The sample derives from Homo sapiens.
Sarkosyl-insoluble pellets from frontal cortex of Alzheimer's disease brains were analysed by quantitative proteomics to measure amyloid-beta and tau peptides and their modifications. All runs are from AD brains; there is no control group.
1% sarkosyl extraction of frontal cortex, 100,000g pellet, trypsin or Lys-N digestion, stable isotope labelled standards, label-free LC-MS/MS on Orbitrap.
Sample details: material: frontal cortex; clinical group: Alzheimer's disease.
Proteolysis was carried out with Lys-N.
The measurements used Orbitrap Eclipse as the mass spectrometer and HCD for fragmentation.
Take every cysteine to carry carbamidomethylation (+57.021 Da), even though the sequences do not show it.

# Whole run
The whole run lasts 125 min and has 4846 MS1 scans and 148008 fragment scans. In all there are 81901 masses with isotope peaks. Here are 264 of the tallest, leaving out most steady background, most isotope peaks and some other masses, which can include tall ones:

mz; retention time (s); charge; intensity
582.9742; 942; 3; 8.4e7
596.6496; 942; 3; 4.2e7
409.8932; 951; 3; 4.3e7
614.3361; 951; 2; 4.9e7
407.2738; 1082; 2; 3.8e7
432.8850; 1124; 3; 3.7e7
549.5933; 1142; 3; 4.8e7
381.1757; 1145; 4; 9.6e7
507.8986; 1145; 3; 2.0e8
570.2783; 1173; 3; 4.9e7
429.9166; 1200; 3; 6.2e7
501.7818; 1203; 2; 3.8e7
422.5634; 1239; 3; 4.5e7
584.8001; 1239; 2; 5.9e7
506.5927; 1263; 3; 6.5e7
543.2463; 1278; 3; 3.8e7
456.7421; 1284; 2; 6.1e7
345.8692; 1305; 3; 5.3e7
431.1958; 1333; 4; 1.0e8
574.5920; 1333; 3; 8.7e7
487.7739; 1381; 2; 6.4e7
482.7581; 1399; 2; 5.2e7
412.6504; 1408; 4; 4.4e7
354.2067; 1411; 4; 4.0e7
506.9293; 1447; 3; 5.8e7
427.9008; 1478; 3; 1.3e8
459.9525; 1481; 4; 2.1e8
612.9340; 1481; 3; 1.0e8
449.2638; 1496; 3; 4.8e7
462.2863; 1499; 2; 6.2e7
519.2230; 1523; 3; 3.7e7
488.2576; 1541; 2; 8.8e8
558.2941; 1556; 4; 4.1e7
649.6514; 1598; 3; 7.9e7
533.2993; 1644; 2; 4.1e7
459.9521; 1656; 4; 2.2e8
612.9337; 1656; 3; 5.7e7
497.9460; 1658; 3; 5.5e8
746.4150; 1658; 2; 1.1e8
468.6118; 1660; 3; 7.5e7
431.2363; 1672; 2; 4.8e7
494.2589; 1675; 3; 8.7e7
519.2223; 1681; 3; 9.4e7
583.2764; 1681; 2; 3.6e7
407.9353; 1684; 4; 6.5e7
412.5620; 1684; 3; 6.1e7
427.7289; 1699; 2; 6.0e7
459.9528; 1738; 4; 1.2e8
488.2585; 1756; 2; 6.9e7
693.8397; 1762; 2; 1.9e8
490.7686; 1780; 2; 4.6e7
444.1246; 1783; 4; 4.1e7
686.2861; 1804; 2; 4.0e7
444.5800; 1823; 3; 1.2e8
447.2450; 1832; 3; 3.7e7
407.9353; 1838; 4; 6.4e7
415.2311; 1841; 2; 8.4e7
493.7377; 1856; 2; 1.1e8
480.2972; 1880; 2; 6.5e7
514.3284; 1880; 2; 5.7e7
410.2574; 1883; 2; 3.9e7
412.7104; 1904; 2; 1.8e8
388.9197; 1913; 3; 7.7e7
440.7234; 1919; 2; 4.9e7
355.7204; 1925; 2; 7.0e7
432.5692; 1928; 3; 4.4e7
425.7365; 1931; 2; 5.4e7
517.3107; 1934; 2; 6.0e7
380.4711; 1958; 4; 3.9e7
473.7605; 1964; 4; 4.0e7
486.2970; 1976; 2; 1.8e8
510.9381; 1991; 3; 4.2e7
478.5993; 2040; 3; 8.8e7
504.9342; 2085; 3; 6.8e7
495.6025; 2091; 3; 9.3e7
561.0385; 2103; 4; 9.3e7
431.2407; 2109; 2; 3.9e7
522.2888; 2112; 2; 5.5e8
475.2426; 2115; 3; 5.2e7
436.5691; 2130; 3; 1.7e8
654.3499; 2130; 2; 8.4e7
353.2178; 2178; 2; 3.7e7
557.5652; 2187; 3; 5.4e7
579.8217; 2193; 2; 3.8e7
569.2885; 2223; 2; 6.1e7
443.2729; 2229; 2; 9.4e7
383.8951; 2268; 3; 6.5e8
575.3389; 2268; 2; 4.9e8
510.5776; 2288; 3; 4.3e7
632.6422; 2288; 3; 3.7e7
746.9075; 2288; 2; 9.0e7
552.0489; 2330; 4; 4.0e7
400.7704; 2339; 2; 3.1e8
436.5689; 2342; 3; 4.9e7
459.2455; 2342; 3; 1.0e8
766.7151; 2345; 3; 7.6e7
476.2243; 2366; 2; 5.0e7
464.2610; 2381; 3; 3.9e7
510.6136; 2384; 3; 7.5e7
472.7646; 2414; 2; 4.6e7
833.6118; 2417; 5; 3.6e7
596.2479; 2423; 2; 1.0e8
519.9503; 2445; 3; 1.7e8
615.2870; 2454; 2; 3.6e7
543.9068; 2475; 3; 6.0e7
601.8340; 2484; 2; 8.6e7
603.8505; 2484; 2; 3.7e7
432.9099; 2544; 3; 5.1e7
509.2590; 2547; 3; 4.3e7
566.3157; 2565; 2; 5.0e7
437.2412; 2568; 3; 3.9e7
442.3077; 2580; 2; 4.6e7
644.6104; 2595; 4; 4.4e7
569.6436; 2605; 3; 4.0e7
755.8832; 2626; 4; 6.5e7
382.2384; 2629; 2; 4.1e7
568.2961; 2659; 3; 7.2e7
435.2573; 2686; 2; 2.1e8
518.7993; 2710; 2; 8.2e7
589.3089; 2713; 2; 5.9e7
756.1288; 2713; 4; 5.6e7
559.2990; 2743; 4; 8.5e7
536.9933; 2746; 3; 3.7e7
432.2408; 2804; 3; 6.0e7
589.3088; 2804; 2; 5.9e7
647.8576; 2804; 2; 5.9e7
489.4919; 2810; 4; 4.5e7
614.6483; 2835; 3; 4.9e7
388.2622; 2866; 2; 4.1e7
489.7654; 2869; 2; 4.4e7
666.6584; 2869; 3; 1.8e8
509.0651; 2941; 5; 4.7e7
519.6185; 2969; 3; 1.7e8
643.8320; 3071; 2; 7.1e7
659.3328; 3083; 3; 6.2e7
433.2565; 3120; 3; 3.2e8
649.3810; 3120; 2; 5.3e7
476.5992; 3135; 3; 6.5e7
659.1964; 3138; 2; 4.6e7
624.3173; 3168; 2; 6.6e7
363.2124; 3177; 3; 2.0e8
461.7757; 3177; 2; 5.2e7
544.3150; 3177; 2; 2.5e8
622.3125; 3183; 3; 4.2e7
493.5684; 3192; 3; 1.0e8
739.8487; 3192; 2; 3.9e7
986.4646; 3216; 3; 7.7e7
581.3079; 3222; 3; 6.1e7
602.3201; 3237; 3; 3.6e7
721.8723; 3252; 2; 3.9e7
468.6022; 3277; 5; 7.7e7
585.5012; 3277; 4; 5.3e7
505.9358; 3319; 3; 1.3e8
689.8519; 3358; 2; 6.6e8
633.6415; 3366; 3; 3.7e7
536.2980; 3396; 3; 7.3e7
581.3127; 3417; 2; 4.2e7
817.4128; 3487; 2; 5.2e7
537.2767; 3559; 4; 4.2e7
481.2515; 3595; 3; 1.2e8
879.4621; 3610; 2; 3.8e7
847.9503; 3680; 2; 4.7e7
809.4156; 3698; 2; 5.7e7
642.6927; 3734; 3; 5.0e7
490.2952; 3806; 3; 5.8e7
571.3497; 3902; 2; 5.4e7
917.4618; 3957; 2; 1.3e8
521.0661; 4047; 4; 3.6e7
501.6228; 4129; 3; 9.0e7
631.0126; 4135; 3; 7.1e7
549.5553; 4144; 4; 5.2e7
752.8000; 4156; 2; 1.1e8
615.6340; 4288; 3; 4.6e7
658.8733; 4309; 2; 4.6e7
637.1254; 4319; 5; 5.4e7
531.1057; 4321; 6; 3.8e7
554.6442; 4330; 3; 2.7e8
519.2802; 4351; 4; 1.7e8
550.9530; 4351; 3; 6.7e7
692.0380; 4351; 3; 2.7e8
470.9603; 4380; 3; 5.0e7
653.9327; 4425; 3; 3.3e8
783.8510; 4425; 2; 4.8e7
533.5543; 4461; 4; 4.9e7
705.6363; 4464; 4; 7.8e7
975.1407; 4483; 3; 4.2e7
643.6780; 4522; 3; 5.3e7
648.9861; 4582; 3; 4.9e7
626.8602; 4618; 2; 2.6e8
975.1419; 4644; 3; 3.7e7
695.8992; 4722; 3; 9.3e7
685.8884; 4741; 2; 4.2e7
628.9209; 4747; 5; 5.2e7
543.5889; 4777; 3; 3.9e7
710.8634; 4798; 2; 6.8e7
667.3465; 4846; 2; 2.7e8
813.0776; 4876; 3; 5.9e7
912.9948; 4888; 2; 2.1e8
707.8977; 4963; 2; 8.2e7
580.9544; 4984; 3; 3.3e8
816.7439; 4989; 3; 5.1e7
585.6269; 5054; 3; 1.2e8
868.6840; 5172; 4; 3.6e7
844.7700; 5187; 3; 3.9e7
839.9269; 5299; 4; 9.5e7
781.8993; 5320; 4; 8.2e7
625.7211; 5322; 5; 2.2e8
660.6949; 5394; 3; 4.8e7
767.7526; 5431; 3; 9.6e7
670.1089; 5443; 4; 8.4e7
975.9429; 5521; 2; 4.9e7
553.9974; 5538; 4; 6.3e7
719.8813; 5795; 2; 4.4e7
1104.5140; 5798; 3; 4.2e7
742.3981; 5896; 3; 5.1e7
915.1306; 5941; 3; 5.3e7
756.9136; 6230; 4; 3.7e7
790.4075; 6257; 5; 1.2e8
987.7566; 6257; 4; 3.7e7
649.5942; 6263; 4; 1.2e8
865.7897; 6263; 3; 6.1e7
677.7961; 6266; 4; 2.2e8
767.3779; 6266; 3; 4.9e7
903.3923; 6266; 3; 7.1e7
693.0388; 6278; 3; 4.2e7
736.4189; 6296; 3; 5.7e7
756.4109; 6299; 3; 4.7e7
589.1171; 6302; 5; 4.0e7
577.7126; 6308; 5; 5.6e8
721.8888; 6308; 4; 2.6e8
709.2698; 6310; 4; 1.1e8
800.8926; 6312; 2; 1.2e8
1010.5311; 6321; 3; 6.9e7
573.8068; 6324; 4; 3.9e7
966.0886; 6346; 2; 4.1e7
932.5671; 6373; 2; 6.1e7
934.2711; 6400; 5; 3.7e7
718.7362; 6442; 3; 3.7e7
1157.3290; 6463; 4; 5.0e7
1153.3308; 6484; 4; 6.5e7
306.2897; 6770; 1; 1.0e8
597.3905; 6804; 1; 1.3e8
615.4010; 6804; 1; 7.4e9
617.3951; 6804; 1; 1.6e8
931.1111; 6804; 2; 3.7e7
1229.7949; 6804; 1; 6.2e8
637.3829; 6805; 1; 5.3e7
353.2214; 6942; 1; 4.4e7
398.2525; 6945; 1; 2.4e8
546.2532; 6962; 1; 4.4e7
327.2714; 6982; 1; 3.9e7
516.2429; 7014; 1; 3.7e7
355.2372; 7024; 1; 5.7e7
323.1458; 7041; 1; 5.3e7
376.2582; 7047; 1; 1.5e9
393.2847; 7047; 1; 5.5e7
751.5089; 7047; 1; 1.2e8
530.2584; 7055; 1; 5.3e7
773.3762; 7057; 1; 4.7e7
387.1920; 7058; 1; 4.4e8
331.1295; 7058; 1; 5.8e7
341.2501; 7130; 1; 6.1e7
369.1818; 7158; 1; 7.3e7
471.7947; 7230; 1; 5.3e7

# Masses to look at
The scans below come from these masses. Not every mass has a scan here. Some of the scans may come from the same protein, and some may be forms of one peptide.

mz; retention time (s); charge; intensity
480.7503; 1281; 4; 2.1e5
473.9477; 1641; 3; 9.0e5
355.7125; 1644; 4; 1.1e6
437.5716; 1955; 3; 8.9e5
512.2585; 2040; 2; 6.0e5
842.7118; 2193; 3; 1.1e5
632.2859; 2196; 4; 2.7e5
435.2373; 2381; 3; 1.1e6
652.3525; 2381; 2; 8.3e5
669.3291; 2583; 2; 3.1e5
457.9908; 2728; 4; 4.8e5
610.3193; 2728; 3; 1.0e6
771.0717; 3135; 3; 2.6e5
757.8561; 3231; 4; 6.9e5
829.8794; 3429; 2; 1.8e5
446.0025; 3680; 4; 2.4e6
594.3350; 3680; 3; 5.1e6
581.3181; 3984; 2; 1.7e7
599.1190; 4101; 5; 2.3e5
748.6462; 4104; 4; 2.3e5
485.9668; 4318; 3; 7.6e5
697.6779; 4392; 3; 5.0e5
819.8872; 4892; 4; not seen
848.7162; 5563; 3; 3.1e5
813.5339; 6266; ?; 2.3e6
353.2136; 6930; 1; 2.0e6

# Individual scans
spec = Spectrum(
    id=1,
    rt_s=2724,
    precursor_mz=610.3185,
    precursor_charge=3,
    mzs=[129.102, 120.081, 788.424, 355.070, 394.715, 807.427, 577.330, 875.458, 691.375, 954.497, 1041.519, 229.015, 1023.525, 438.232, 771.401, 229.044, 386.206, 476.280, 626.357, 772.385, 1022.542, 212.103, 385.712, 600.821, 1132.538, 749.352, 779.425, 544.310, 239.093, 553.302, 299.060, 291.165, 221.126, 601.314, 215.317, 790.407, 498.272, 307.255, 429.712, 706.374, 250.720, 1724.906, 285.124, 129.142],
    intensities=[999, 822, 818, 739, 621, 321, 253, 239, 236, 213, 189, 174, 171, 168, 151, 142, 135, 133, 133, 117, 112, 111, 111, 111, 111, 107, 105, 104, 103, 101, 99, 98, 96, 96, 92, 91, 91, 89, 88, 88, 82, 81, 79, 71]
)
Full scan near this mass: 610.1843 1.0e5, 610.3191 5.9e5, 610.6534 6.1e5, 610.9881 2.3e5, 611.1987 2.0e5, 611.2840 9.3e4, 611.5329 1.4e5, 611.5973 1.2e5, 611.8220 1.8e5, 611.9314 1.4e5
Peptide candidates:
#1 KLTFDTTFSPNTGKKSG, 99%
Peak labels: 120.081 = imm. F | 788.424 = y8 | 394.715 = y8^2 | 807.427 = b7 | 577.330 = y6 | 875.458 = y9 | 691.375 = y7 | 954.497 = b8 | 1041.519 = b9 | 1023.525 = b9-H2O | 438.232 = y9^2 | 771.401 = y8-NH3 | 386.206 = y8-NH3^2 | 476.280 = y5 | 626.357 = internal-PNTGKK | 212.103 = internal-PN | 385.712 = y8-H2O^2 | 779.425 = a7 | 291.165 = y3 | 790.407 = b7-NH3 | 429.712 = y9-NH3^2 | 706.374 = b6

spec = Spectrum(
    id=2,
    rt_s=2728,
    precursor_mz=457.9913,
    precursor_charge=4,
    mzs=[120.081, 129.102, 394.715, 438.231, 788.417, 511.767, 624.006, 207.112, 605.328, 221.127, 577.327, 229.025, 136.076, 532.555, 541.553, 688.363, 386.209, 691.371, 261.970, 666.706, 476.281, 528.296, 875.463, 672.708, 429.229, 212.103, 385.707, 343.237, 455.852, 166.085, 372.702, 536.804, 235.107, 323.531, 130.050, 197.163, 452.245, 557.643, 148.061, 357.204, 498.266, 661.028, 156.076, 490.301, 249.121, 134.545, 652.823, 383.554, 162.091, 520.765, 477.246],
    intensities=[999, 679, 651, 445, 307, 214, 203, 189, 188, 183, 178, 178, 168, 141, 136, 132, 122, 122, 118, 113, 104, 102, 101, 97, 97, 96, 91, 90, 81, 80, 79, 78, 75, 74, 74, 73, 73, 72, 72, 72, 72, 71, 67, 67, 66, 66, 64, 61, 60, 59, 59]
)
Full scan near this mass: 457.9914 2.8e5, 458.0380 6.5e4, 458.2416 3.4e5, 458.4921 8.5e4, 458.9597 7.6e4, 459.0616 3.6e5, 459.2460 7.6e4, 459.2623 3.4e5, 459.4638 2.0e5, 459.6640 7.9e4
Same neutral mass as scan 1, at another charge and at about the same time. Shared peaks include that scan's y5, y6, y7, y8, y8^2 and y9^2.
Peptide candidates:
#1 KLTFDTTFSPNTGKKSG, 99%
Peak labels: 120.081 = imm. F | 394.715 = y8^2 | 438.231 = y9^2 | 788.417 = y8 | 511.767 = y10^2 | 207.112 = internal-FS-CO | 605.328 = b5 | 221.127 = internal-TF-CO | 577.327 = y6 | 688.363 = b6-H2O | 691.371 = y7 | 476.281 = y5 | 429.229 = y9-H2O^2 | 212.103 = internal-PN | 385.707 = y8-H2O^2 | 235.107 = internal-FS | 498.266 = internal-PNTGK | 490.301 = b4 | 249.121 = internal-TF

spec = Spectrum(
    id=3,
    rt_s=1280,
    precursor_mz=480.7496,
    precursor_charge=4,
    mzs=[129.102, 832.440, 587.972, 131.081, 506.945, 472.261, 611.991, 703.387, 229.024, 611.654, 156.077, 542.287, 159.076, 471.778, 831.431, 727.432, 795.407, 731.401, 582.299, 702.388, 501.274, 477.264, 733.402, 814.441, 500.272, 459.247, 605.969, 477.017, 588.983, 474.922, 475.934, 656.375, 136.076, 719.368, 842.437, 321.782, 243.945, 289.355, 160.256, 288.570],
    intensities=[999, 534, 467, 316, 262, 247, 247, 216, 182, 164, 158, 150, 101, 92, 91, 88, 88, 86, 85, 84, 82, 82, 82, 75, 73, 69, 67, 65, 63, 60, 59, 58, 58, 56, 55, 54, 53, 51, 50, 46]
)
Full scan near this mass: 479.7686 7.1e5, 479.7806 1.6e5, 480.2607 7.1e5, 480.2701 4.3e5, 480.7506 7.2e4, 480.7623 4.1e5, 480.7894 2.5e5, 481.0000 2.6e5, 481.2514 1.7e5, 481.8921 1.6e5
Peptide candidates:
#1 KKHQDPPNSGENRKER, 60%
Peak labels: 129.102 = b2^2 | 831.431 = b7 | 702.388 = y5

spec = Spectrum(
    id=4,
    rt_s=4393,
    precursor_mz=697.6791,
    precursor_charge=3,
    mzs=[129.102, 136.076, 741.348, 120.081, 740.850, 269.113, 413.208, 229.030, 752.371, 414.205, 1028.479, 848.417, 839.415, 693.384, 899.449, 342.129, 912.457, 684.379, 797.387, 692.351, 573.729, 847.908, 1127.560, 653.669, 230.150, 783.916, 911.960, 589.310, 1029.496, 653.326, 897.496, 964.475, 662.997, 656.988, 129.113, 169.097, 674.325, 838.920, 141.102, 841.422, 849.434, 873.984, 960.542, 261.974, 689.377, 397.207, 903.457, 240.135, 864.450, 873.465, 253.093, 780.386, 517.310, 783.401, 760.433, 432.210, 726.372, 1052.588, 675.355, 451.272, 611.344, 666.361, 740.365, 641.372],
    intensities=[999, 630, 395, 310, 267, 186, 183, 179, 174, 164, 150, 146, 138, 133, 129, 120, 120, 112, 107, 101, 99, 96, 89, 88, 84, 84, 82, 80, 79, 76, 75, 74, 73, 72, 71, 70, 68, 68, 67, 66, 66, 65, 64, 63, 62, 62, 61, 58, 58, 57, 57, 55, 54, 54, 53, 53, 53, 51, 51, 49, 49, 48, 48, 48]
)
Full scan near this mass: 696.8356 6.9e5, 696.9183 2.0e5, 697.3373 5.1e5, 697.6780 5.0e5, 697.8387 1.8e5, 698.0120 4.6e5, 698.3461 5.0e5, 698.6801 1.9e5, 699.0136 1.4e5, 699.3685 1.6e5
Peptide candidates:
#1 KGAGAFGYFEVTHDITKYS, 99%
Peak labels: 136.076 = imm. Y | 741.348 = b14^2 isotope | 120.081 = b3-H2O^2 | 740.850 = b14^2 | 269.113 = y2 | 752.371 = b8 | 1028.479 = b10 | 848.417 = b16^2 isotope | 839.415 = b16-NH3^2 | 899.449 = b9 | 912.457 = b17^2 isotope | 797.387 = b15^2 | 847.908 = b16^2 | 1127.560 = b11 | 230.150 = internal-TK | 911.960 = b17^2 | 589.310 = b7 | 964.475 = y8 | 169.097 = b2-NH3 | 674.325 = b13-H2O^2 | 838.920 = b16-H2O^2 | 397.207 = y3 | 903.457 = b17-NH3^2 | 240.135 = b3-NH3 | 253.093 = internal-HD | 780.386 = y13^2 | 432.210 = y7^2 | 726.372 = y6 | 611.344 = y5

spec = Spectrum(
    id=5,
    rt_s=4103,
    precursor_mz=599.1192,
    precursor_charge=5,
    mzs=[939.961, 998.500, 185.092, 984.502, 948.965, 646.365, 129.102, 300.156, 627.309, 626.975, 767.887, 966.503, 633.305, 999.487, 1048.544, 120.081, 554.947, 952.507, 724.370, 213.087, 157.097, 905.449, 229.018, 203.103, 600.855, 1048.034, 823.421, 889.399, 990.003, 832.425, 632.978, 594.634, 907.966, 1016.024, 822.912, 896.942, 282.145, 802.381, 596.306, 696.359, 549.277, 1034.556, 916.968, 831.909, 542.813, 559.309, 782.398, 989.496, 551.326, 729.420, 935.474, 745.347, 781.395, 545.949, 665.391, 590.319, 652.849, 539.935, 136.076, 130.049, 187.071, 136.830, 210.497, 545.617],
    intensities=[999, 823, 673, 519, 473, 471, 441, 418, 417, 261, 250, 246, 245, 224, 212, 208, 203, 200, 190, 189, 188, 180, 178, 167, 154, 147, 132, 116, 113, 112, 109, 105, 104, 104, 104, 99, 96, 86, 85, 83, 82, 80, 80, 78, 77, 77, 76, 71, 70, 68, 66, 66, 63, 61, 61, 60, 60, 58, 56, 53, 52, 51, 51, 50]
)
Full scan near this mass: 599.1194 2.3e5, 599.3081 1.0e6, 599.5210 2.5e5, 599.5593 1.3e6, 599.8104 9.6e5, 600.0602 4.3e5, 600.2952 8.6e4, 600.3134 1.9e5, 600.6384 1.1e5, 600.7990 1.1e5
Peptide candidates:
#1 KTPIAVRFSTVAGESGSADTVRDPRGFAV, 60%
Peak labels: 646.365 = y6 | 767.887 = y15^2 | 120.081 = imm. F | 724.370 = y14^2 | 600.855 = b11^2 | 542.813 = b10-NH3^2 | 559.309 = y10^2 | 551.326 = b10^2 | 729.420 = b14^2

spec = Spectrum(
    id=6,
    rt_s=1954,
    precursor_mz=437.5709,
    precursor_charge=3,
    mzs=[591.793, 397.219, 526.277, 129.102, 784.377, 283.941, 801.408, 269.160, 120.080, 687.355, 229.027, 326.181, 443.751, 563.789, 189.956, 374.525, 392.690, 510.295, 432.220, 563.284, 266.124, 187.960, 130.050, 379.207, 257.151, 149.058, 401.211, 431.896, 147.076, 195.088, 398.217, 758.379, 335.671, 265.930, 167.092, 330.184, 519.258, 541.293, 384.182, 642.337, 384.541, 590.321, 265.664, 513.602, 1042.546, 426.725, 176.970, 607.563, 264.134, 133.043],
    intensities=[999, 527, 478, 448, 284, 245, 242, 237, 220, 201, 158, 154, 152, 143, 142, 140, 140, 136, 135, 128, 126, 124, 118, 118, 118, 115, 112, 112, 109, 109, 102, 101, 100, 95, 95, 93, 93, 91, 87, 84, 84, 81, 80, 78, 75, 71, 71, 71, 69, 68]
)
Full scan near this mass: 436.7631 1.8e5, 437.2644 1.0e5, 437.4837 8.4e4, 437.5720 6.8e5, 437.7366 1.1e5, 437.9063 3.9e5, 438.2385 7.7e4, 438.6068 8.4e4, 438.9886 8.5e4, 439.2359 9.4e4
Peptide candidates:
#1 KRLCENIAGHL, 99%
Peak labels: 397.219 = y4 | 784.377 = b6-NH3 | 801.408 = b6 | 269.160 = y2 | 687.355 = b5 | 326.181 = y3 | 392.690 = b6-NH3^2 | 510.295 = y5 | 266.124 = internal-AGH | 379.207 = y4-H2O | 401.211 = b6^2 | 431.896 = prec-NH3^3 | 335.671 = b5-NH3^2 | 541.293 = b4-NH3 | 1042.546 = b9 | 133.043 = imm. C(cam)

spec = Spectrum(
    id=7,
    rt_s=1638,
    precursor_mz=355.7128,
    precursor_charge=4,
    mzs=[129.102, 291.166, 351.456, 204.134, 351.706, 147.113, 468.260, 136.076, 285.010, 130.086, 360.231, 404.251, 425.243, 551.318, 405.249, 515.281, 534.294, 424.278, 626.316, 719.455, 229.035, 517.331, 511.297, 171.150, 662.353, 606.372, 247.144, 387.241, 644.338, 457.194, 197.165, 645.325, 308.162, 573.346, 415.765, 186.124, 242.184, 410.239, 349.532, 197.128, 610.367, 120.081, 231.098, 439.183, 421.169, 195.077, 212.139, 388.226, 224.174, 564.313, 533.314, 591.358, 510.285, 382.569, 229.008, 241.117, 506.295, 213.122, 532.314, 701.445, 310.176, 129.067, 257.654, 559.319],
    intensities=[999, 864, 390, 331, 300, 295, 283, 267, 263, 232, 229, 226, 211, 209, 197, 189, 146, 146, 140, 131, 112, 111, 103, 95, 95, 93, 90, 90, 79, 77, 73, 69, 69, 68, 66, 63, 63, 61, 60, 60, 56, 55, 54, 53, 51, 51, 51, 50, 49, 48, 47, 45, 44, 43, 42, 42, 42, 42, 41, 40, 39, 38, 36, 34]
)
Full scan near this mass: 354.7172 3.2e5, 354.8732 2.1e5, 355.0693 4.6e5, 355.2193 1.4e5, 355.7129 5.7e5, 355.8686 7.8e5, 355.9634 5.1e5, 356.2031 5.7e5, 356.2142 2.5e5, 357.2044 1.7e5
Peptide candidates:
#1 KEESVKLFRGVK, 98%
Peak labels: 129.102 = y1-H2O | 351.456 = prec-NH3^4 | 351.706 = prec-NH3^4 isotope | 147.113 = y1 | 130.086 = y1-NH3 | 360.231 = y6^2 | 425.243 = b11^3 | 424.278 = y7^2 | 719.455 = y6 | 517.331 = y9^2 | 606.372 = y5 | 457.194 = b4-NH3 | 415.765 = y7-NH3^2 | 120.081 = imm. F | 241.117 = b2-NH3 | 559.319 = b9^2
Looks chimeric with: KLYEQLSGK (3+), giving 204.134 = y2 | 242.184 = b2 | 291.166 = y3 | 404.251 = y4 | 405.249 = b3 | 534.294 = b4 | 662.353 = b5

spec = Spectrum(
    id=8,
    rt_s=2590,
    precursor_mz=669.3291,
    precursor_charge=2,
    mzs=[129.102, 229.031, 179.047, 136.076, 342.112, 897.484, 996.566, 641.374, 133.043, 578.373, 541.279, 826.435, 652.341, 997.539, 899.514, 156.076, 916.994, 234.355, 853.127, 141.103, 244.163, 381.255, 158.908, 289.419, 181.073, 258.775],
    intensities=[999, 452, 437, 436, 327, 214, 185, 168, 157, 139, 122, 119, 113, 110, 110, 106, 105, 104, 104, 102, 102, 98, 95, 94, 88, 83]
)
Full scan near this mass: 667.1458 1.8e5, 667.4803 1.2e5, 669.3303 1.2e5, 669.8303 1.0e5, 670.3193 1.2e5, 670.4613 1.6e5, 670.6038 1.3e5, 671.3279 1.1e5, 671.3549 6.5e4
Peptide candidates:
#1 KLVNANGEAVYC, 90%
Peak labels: 179.047 = y1 | 136.076 = imm. Y | 342.112 = y2 | 897.484 = b9 | 996.566 = b10 | 133.043 = imm. C(cam) | 826.435 = b8

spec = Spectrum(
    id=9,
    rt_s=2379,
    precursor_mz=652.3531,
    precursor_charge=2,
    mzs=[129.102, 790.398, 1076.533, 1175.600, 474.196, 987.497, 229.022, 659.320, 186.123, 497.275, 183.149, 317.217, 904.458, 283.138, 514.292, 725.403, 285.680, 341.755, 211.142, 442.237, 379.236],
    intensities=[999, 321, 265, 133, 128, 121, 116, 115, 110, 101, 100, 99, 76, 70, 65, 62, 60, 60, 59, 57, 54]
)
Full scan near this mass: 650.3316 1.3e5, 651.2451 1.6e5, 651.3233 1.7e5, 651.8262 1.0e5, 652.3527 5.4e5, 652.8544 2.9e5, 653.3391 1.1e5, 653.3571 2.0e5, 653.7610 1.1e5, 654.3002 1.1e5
Peptide candidates:
#1 KVATNPNFDGKL, 99%
Peak labels: 790.398 = y7 | 1076.533 = y10 | 1175.600 = y11 | 474.196 = internal-PNFD | 987.497 = b9 | 186.123 = internal-GK | 497.275 = b5-NH3 | 317.217 = y3 | 904.458 = y8 | 514.292 = b5 | 725.403 = b7 | 211.142 = b2-NH3

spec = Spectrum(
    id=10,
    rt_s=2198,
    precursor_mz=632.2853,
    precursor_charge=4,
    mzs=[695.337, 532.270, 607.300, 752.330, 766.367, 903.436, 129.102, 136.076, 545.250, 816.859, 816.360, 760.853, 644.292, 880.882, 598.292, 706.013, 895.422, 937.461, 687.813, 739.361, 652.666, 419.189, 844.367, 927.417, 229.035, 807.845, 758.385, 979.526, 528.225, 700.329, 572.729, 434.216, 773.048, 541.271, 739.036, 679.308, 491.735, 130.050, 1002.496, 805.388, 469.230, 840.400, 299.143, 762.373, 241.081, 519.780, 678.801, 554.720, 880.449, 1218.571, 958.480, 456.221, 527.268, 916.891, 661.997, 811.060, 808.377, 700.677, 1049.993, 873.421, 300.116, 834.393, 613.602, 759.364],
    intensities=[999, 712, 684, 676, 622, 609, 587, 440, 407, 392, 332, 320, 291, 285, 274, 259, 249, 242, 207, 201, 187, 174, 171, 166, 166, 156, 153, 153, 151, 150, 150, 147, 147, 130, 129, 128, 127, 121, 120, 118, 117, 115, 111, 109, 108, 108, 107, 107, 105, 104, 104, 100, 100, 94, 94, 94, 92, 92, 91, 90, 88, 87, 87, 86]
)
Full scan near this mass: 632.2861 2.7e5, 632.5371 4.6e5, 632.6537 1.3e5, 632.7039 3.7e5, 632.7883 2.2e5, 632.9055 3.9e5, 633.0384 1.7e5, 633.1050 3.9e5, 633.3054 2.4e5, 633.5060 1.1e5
Peptide candidates:
#1 KTQEEGEERAESEQEAYLRED, 90%
Peak labels: 695.337 = y5 | 532.270 = y4 | 752.330 = b13^2 | 766.367 = y6 | 136.076 = imm. Y | 816.859 = b14^2 isotope | 816.360 = b14^2 | 644.292 = b11^2 | 880.882 = b15^2 | 598.292 = b5-H2O | 895.422 = y7 | 687.813 = b12^2 | 419.189 = y3 | 927.417 = y15^2 | 807.845 = b14-NH3^2 | 679.308 = b12-NH3^2 | 678.801 = b12-H2O^2

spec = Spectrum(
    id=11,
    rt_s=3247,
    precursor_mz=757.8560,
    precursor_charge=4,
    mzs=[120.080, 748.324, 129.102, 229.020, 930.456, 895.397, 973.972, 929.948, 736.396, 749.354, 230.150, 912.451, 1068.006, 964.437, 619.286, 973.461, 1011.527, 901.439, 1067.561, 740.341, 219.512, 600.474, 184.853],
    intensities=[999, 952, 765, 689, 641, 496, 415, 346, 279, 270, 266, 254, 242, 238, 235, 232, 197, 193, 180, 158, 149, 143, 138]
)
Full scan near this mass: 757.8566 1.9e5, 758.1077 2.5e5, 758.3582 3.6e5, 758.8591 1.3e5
Peptide candidates:
#1 KSCSGVEFSTSGSSNTDTGKVTGTLETKY, 90%
Peak labels: 120.080 = imm. F | 748.324 = b7 | 930.456 = y18^2 isotope | 895.397 = b8 | 973.972 = y19^2 isotope | 929.948 = y18^2 | 230.150 = internal-TK | 912.451 = y8 | 619.286 = b6 | 973.461 = y19^2 | 1011.527 = y9 | 901.439 = y17^2

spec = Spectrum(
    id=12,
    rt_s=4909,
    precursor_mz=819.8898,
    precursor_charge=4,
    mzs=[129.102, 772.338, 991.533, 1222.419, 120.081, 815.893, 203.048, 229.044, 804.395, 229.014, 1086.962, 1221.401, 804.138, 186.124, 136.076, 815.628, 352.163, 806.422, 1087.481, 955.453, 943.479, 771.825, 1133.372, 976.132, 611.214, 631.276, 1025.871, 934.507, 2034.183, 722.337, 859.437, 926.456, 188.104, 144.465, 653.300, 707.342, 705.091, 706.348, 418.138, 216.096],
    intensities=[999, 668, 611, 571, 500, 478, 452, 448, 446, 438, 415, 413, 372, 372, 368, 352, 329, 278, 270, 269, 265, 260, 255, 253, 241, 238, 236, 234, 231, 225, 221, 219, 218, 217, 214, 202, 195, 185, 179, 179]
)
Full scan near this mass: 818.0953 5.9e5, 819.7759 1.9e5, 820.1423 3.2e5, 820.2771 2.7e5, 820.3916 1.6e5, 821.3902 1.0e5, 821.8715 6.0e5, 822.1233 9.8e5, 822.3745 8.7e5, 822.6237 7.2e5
Peptide candidates: unknown

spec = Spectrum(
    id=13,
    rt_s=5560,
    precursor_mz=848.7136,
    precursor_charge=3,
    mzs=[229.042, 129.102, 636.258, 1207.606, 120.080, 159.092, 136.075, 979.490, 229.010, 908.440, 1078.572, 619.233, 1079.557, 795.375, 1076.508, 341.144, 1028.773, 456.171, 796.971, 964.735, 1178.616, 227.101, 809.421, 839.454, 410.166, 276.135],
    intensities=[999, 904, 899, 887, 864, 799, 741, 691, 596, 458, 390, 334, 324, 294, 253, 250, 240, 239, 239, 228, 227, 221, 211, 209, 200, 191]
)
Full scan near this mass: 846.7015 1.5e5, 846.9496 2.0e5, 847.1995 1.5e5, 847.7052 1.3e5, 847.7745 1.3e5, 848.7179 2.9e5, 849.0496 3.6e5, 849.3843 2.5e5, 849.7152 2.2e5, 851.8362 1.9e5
Peptide candidates:
#1 KGFYPSDIAVEWESNGQPENNY, 90%
Peak labels: 636.258 = y5 | 1207.606 = b11 | 120.080 = imm. F | 159.092 = imm. W | 136.075 = imm. Y | 979.490 = b9 | 908.440 = b8 | 1078.572 = b10 | 619.233 = y5-NH3 | 795.375 = b7 | 341.144 = internal-PEN | 227.101 = internal-PE | 410.166 = y3

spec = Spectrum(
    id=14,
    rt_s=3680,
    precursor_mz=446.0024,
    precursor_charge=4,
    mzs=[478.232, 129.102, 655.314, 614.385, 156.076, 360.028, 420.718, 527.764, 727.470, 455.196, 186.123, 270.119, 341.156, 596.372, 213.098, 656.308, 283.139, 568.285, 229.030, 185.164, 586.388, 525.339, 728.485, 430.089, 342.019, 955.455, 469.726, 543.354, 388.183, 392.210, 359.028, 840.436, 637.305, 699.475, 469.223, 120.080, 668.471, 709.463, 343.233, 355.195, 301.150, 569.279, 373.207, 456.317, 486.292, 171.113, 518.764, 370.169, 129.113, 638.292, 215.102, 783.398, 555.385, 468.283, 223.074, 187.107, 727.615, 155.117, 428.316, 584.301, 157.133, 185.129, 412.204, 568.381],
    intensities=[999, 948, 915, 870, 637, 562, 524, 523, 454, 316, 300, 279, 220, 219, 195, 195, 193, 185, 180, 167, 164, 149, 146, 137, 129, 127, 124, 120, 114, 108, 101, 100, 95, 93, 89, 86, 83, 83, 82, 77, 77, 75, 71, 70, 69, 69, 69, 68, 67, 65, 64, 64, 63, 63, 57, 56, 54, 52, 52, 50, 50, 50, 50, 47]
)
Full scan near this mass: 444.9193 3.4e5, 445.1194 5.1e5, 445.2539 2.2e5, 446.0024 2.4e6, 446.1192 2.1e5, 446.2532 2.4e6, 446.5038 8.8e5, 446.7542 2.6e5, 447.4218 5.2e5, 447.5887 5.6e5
Peptide candidates:
#1 KLTLSALVDGKSINAGGH, 99%
Peak labels: 478.232 = y10^2 | 655.314 = y7 | 614.385 = b6 | 156.076 = y1 | 420.718 = y9^2 | 527.764 = y11^2 | 727.470 = b7 | 455.196 = y5 | 186.123 = internal-GK | 270.119 = y3 | 341.156 = y4 | 596.372 = b6-H2O | 213.098 = y2 | 568.285 = y6 | 586.388 = a6 | 525.339 = b5-H2O | 955.455 = y10 | 543.354 = b5 | 388.183 = internal-DGKS | 392.210 = y8^2 | 840.436 = y9 | 637.305 = y7-H2O | 699.475 = a7 | 469.223 = y10-H2O^2 | 709.463 = b7-H2O | 343.233 = b3 | 301.150 = internal-DGK | 373.207 = internal-TLSA | 456.317 = b4 | 518.764 = y11-H2O^2 | 638.292 = y7-NH3 | 215.102 = internal-VD | 187.107 = internal-VD-CO | 584.301 = y12^2 | 157.133 = internal-AL-CO | 185.129 = internal-AL | 412.204 = y9-NH3^2

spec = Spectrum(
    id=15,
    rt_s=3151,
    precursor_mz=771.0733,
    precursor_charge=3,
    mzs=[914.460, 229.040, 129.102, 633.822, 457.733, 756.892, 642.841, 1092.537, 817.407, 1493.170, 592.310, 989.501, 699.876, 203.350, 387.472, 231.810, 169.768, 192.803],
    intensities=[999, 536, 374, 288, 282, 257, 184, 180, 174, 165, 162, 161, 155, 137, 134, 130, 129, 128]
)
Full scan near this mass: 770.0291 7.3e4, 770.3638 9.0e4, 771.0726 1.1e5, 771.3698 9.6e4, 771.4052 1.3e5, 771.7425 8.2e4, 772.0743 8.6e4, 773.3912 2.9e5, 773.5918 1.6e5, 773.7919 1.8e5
Peptide candidates:
#1 KGQPREPQVYTLPPSRDELT, 60%
Peak labels: 914.460 = y8 | 457.733 = y8^2 | 642.841 = b11^2 | 817.407 = y7 | 592.310 = b10^2

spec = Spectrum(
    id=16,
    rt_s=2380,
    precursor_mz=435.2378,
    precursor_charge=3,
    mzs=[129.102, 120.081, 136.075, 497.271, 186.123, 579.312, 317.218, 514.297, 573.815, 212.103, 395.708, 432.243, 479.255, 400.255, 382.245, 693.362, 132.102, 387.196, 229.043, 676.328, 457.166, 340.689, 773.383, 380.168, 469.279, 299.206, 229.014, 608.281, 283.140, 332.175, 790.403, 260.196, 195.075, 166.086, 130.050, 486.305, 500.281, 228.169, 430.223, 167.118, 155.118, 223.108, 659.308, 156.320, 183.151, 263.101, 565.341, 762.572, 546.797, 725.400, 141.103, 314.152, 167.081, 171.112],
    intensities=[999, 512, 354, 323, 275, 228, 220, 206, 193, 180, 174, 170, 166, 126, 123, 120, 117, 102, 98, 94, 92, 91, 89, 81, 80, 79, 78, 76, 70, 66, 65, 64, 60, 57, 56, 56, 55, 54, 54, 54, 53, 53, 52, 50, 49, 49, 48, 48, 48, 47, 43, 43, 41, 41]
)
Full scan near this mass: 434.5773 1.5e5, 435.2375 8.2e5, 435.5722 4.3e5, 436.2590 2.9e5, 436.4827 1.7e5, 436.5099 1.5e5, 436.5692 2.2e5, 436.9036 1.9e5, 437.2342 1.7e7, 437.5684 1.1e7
The same neutral mass as scan 9, at another charge and at about the same time. The peaks in common include that scan's b5, b7, y3 and y7.
Peptide candidates:
#1 KVATNPNFDGKL, 99%
Peak labels: 120.081 = imm. F | 497.271 = b5-NH3 | 186.123 = internal-GK | 579.312 = y5 | 317.218 = y3 | 514.297 = b5 | 212.103 = internal-NP | 395.708 = y7^2 | 432.243 = y4 | 400.255 = b4 | 382.245 = b4-H2O | 693.362 = y6 | 132.102 = y1 | 387.196 = y7-NH3^2 | 676.328 = y6-NH3 | 773.383 = y7-NH3 | 299.206 = b3 | 790.403 = y7 | 260.196 = y2 | 486.305 = a5 | 228.169 = b2 | 263.101 = internal-FD | 725.400 = b7 | 141.103 = b3-H2O^2 | 171.112 = internal-VA

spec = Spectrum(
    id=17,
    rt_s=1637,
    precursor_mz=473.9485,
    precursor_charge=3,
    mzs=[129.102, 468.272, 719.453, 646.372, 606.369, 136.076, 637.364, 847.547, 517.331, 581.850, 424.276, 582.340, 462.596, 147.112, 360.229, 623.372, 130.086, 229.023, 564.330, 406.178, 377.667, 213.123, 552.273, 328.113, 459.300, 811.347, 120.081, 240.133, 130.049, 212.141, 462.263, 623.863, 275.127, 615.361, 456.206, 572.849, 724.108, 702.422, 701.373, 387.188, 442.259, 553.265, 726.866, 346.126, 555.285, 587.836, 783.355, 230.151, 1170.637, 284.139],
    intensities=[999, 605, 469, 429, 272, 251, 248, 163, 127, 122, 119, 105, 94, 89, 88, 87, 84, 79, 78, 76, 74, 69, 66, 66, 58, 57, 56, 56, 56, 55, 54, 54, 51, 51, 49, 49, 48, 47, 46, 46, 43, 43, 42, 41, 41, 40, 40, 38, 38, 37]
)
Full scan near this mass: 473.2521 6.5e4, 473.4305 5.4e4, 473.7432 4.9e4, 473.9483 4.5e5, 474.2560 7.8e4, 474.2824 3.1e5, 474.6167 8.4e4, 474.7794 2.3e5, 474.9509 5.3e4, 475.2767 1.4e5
The same neutral mass as scan 7, at another charge and at about the same time. The peaks in common include scan 7's y1, y5, y6, y6^2, y7^2 and y9^2.
Peptide candidates:
#1 KEESVKLFRGVK, 99%
Peak labels: 129.102 = y1-H2O | 468.272 = prec-NH3^3 | 719.453 = y6 | 646.372 = y11^2 | 606.369 = y5 | 637.364 = b11^2 | 847.547 = y7 | 517.331 = y9^2 | 581.850 = y10^2 | 424.276 = y7^2 | 147.112 = y1 | 360.229 = y6^2 | 130.086 = y1-NH3 | 459.300 = y4 | 120.081 = imm. F | 240.133 = b2-H2O | 456.206 = b4-H2O | 572.849 = y10-H2O^2 | 702.422 = y6-NH3 | 701.373 = b6 | 387.188 = b3 | 555.285 = b5-H2O | 587.836 = b10^2 | 230.151 = a2

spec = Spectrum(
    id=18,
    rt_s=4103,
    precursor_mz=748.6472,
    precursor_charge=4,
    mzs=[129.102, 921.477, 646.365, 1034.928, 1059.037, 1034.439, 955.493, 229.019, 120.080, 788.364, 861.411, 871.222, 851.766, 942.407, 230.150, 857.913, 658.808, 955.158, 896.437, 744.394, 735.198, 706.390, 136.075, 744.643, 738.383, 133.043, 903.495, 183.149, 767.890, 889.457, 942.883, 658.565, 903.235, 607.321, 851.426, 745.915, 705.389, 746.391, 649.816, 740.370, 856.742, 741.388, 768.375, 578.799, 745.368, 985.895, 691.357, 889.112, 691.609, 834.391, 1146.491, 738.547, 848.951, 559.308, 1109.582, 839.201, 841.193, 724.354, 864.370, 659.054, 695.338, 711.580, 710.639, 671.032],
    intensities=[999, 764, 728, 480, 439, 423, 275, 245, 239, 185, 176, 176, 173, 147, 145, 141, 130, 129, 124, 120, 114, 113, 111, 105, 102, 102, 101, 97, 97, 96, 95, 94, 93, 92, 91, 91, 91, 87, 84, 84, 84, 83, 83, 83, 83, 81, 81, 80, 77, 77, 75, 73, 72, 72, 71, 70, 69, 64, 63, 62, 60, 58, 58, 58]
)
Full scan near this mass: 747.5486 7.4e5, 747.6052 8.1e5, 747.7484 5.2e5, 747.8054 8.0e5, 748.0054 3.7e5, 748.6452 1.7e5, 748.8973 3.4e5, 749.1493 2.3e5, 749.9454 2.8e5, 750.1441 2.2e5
Peptide candidates:
#1 KTPIAVRFSTVAGESGSADTVRDPRGFAV, 90%
Peak labels: 921.477 = y27^3 | 646.365 = y6 | 955.493 = y28^3 isotope | 120.080 = imm. F | 851.766 = y25^3 isotope | 230.150 = b2 | 955.158 = y28^3 | 896.437 = y18^2 | 744.394 = b22^3 | 767.890 = y15^2 | 851.426 = y25^3 | 691.357 = y27^4 | 889.112 = y26^3 | 691.609 = y27^4 isotope | 559.308 = y10^2 | 724.354 = y14^2

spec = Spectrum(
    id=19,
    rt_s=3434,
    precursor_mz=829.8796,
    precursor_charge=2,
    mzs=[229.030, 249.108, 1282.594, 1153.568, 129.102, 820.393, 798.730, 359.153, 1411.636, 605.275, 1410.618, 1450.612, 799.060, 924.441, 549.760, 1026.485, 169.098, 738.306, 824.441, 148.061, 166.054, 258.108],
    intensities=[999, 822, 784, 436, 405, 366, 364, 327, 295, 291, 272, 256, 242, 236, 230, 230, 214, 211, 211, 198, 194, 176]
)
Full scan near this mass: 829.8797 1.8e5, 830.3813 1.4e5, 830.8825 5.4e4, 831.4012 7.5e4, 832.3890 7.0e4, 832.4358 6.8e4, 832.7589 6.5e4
Peptide candidates:
#1 [Acetyl]-AAPEERDLTQEQTE, 90%
Peak labels: 249.108 = y2 | 1282.594 = b11 | 1153.568 = b10 | 359.153 = y3-H2O | 924.441 = b8 | 148.061 = y1

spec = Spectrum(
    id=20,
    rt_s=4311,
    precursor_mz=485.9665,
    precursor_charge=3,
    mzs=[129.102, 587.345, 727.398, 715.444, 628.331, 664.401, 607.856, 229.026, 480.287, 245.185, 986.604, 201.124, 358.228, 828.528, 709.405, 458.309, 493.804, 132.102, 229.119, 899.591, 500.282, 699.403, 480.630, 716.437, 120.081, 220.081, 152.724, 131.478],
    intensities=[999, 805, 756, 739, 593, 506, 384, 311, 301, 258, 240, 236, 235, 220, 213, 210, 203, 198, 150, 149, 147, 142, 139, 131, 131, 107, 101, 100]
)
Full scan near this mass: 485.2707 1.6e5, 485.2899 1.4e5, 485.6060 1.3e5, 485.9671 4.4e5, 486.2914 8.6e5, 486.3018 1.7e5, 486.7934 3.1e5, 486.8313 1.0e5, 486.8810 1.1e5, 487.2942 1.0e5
Peptide candidates:
#1 KLDISAIKEIRLG, 99%
Peak labels: 587.345 = y5 | 715.444 = y6 | 664.401 = y12^2 | 607.856 = y11^2 | 480.287 = prec-NH3^3 | 986.604 = y9 | 201.124 = internal-IS | 358.228 = y6^2 | 828.528 = y7 | 458.309 = y4 | 493.804 = y9^2 | 229.119 = internal-LD

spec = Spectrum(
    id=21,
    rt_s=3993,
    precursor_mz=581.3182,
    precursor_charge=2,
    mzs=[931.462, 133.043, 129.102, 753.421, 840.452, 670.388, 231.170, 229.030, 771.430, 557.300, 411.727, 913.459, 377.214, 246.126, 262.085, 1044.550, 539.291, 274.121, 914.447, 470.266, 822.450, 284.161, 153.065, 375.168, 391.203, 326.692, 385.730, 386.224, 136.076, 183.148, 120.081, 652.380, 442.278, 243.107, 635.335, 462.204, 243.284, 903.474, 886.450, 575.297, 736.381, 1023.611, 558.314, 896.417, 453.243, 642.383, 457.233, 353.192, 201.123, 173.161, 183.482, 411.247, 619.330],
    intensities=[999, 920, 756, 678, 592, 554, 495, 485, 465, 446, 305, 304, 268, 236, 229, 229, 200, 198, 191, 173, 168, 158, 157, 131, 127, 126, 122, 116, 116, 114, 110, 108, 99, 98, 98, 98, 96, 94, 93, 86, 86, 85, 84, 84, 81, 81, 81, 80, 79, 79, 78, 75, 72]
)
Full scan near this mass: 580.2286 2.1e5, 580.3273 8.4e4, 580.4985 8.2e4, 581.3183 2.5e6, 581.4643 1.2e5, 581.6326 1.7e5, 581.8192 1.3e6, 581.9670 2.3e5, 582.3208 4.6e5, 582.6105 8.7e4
Peptide candidates:
#1 KNQVSLTCLV, 99%
Peak labels: 931.462 = b8 | 133.043 = imm. C(cam) | 753.421 = b7-H2O | 670.388 = b6 | 231.170 = y2 | 771.430 = b7 | 557.300 = b5 | 913.459 = b8-H2O | 377.214 = b7-H2O^2 | 246.126 = internal-CL-CO | 262.085 = internal-TC | 1044.550 = b9 | 539.291 = b5-H2O | 274.121 = internal-CL | 914.447 = b8-NH3 | 470.266 = b4 | 375.168 = internal-LTC | 391.203 = y3 | 326.692 = b6-H2O^2 | 386.224 = b7^2 | 652.380 = b6-H2O | 442.278 = a4 | 243.107 = internal-NQ | 462.204 = internal-SLTC | 903.474 = a8 | 453.243 = b4-NH3 | 457.233 = b8-H2O^2 | 353.192 = b3-H2O | 201.123 = internal-SL

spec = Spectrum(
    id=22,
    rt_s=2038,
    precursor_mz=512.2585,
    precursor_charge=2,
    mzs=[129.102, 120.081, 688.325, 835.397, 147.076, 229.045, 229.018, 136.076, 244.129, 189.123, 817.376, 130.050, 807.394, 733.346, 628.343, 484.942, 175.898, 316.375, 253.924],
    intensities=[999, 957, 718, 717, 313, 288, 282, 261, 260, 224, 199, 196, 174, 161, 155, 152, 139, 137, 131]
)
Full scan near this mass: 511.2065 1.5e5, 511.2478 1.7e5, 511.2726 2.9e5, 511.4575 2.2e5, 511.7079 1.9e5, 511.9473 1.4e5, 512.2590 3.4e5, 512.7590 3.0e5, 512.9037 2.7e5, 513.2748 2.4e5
Peptide candidates:
#1 KTAGNSEFLG, 60%
Peak labels: 120.081 = imm. F | 688.325 = b7 | 835.397 = b8 | 189.123 = y2 | 817.376 = b8-H2O | 807.394 = a8

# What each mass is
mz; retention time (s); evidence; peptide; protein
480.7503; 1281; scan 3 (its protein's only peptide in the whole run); KKHQDPPNSGENRKER (uncertain); KIAA1328, if the peptide is right (rests on one peptide)
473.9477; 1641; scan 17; KEESVKLFRGVK; ATL1
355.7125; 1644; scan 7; KEESVKLFRGVK; ATL1
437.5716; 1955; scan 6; KRLCENIAGHL; CAT
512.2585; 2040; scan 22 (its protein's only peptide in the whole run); KTAGNSEFLG (uncertain); EIF4G2, if the peptide is right (rests on one peptide)
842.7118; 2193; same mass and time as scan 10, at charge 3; KTQEEGEERAESEQEAYLRED; DIABLO
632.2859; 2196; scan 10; KTQEEGEERAESEQEAYLRED; DIABLO
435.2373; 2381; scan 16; KVATNPNFDGKL; ATL1
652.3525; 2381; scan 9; KVATNPNFDGKL; ATL1
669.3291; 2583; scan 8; KLVNANGEAVYC; CAT
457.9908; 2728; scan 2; KLTFDTTFSPNTGKKSG; VDAC2
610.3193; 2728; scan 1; KLTFDTTFSPNTGKKSG; VDAC2
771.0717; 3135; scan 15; KGQPREPQVYTLPPSRDELT (uncertain); Immunoglobulin gamma-1 heavy chain (P0DOX5) (or a close relative), if the peptide is right
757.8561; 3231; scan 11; KSCSGVEFSTSGSSNTDTGKVTGTLETKY; VDAC2
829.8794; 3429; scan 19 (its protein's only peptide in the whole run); [Acetyl]-AAPEERDLTQEQTE; FAF2 (rests on one peptide)
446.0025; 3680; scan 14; KLTLSALVDGKSINAGGH; VDAC2
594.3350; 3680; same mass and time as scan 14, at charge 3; KLTLSALVDGKSINAGGH; VDAC2
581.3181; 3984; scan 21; KNQVSLTCLV; Immunoglobulin gamma-1 heavy chain (P0DOX5) (or a close relative)
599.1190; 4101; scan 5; KTPIAVRFSTVAGESGSADTVRDPRGFAV (uncertain); CAT, if the peptide is right
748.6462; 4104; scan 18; KTPIAVRFSTVAGESGSADTVRDPRGFAV; CAT
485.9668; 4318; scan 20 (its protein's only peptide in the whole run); KLDISAIKEIRLG; PLCL1 (rests on one peptide)
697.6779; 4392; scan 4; KGAGAFGYFEVTHDITKYS; CAT
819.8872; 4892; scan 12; no label; -
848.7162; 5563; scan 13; KGFYPSDIAVEWESNGQPENNY; Immunoglobulin gamma-1 heavy chain (P0DOX5) (or a close relative)
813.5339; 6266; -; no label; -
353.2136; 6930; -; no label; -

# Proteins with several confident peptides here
- Scans 1, 2, 11 and 14: 3 peptides of Non-selective voltage-gated ion channel VDAC2 (VDAC2, P45880). These scans cover residues 45-73, 107-123 and 267-284 of its 294 residues.
- Scans 4, 6, 8 and 18: 4 peptides of Catalase (CAT, P04040). These scans cover residues 77-95, 106-134, 221-232 and 457-467 of its 527 residues. Scan 5 may belong here too.
- Scans 7, 9, 16 and 17: 2 peptides of Atlastin-1 (ATL1, Q8WXF7). These scans cover residues 275-286 and 395-406 of its 558 residues.
- Scans 13 and 21: 2 peptides of Immunoglobulin gamma-1 heavy chain (P0DOX5). These scans cover residues 362-393 of its 449 residues. Each could also come from a close relative. Scan 15 may belong here too.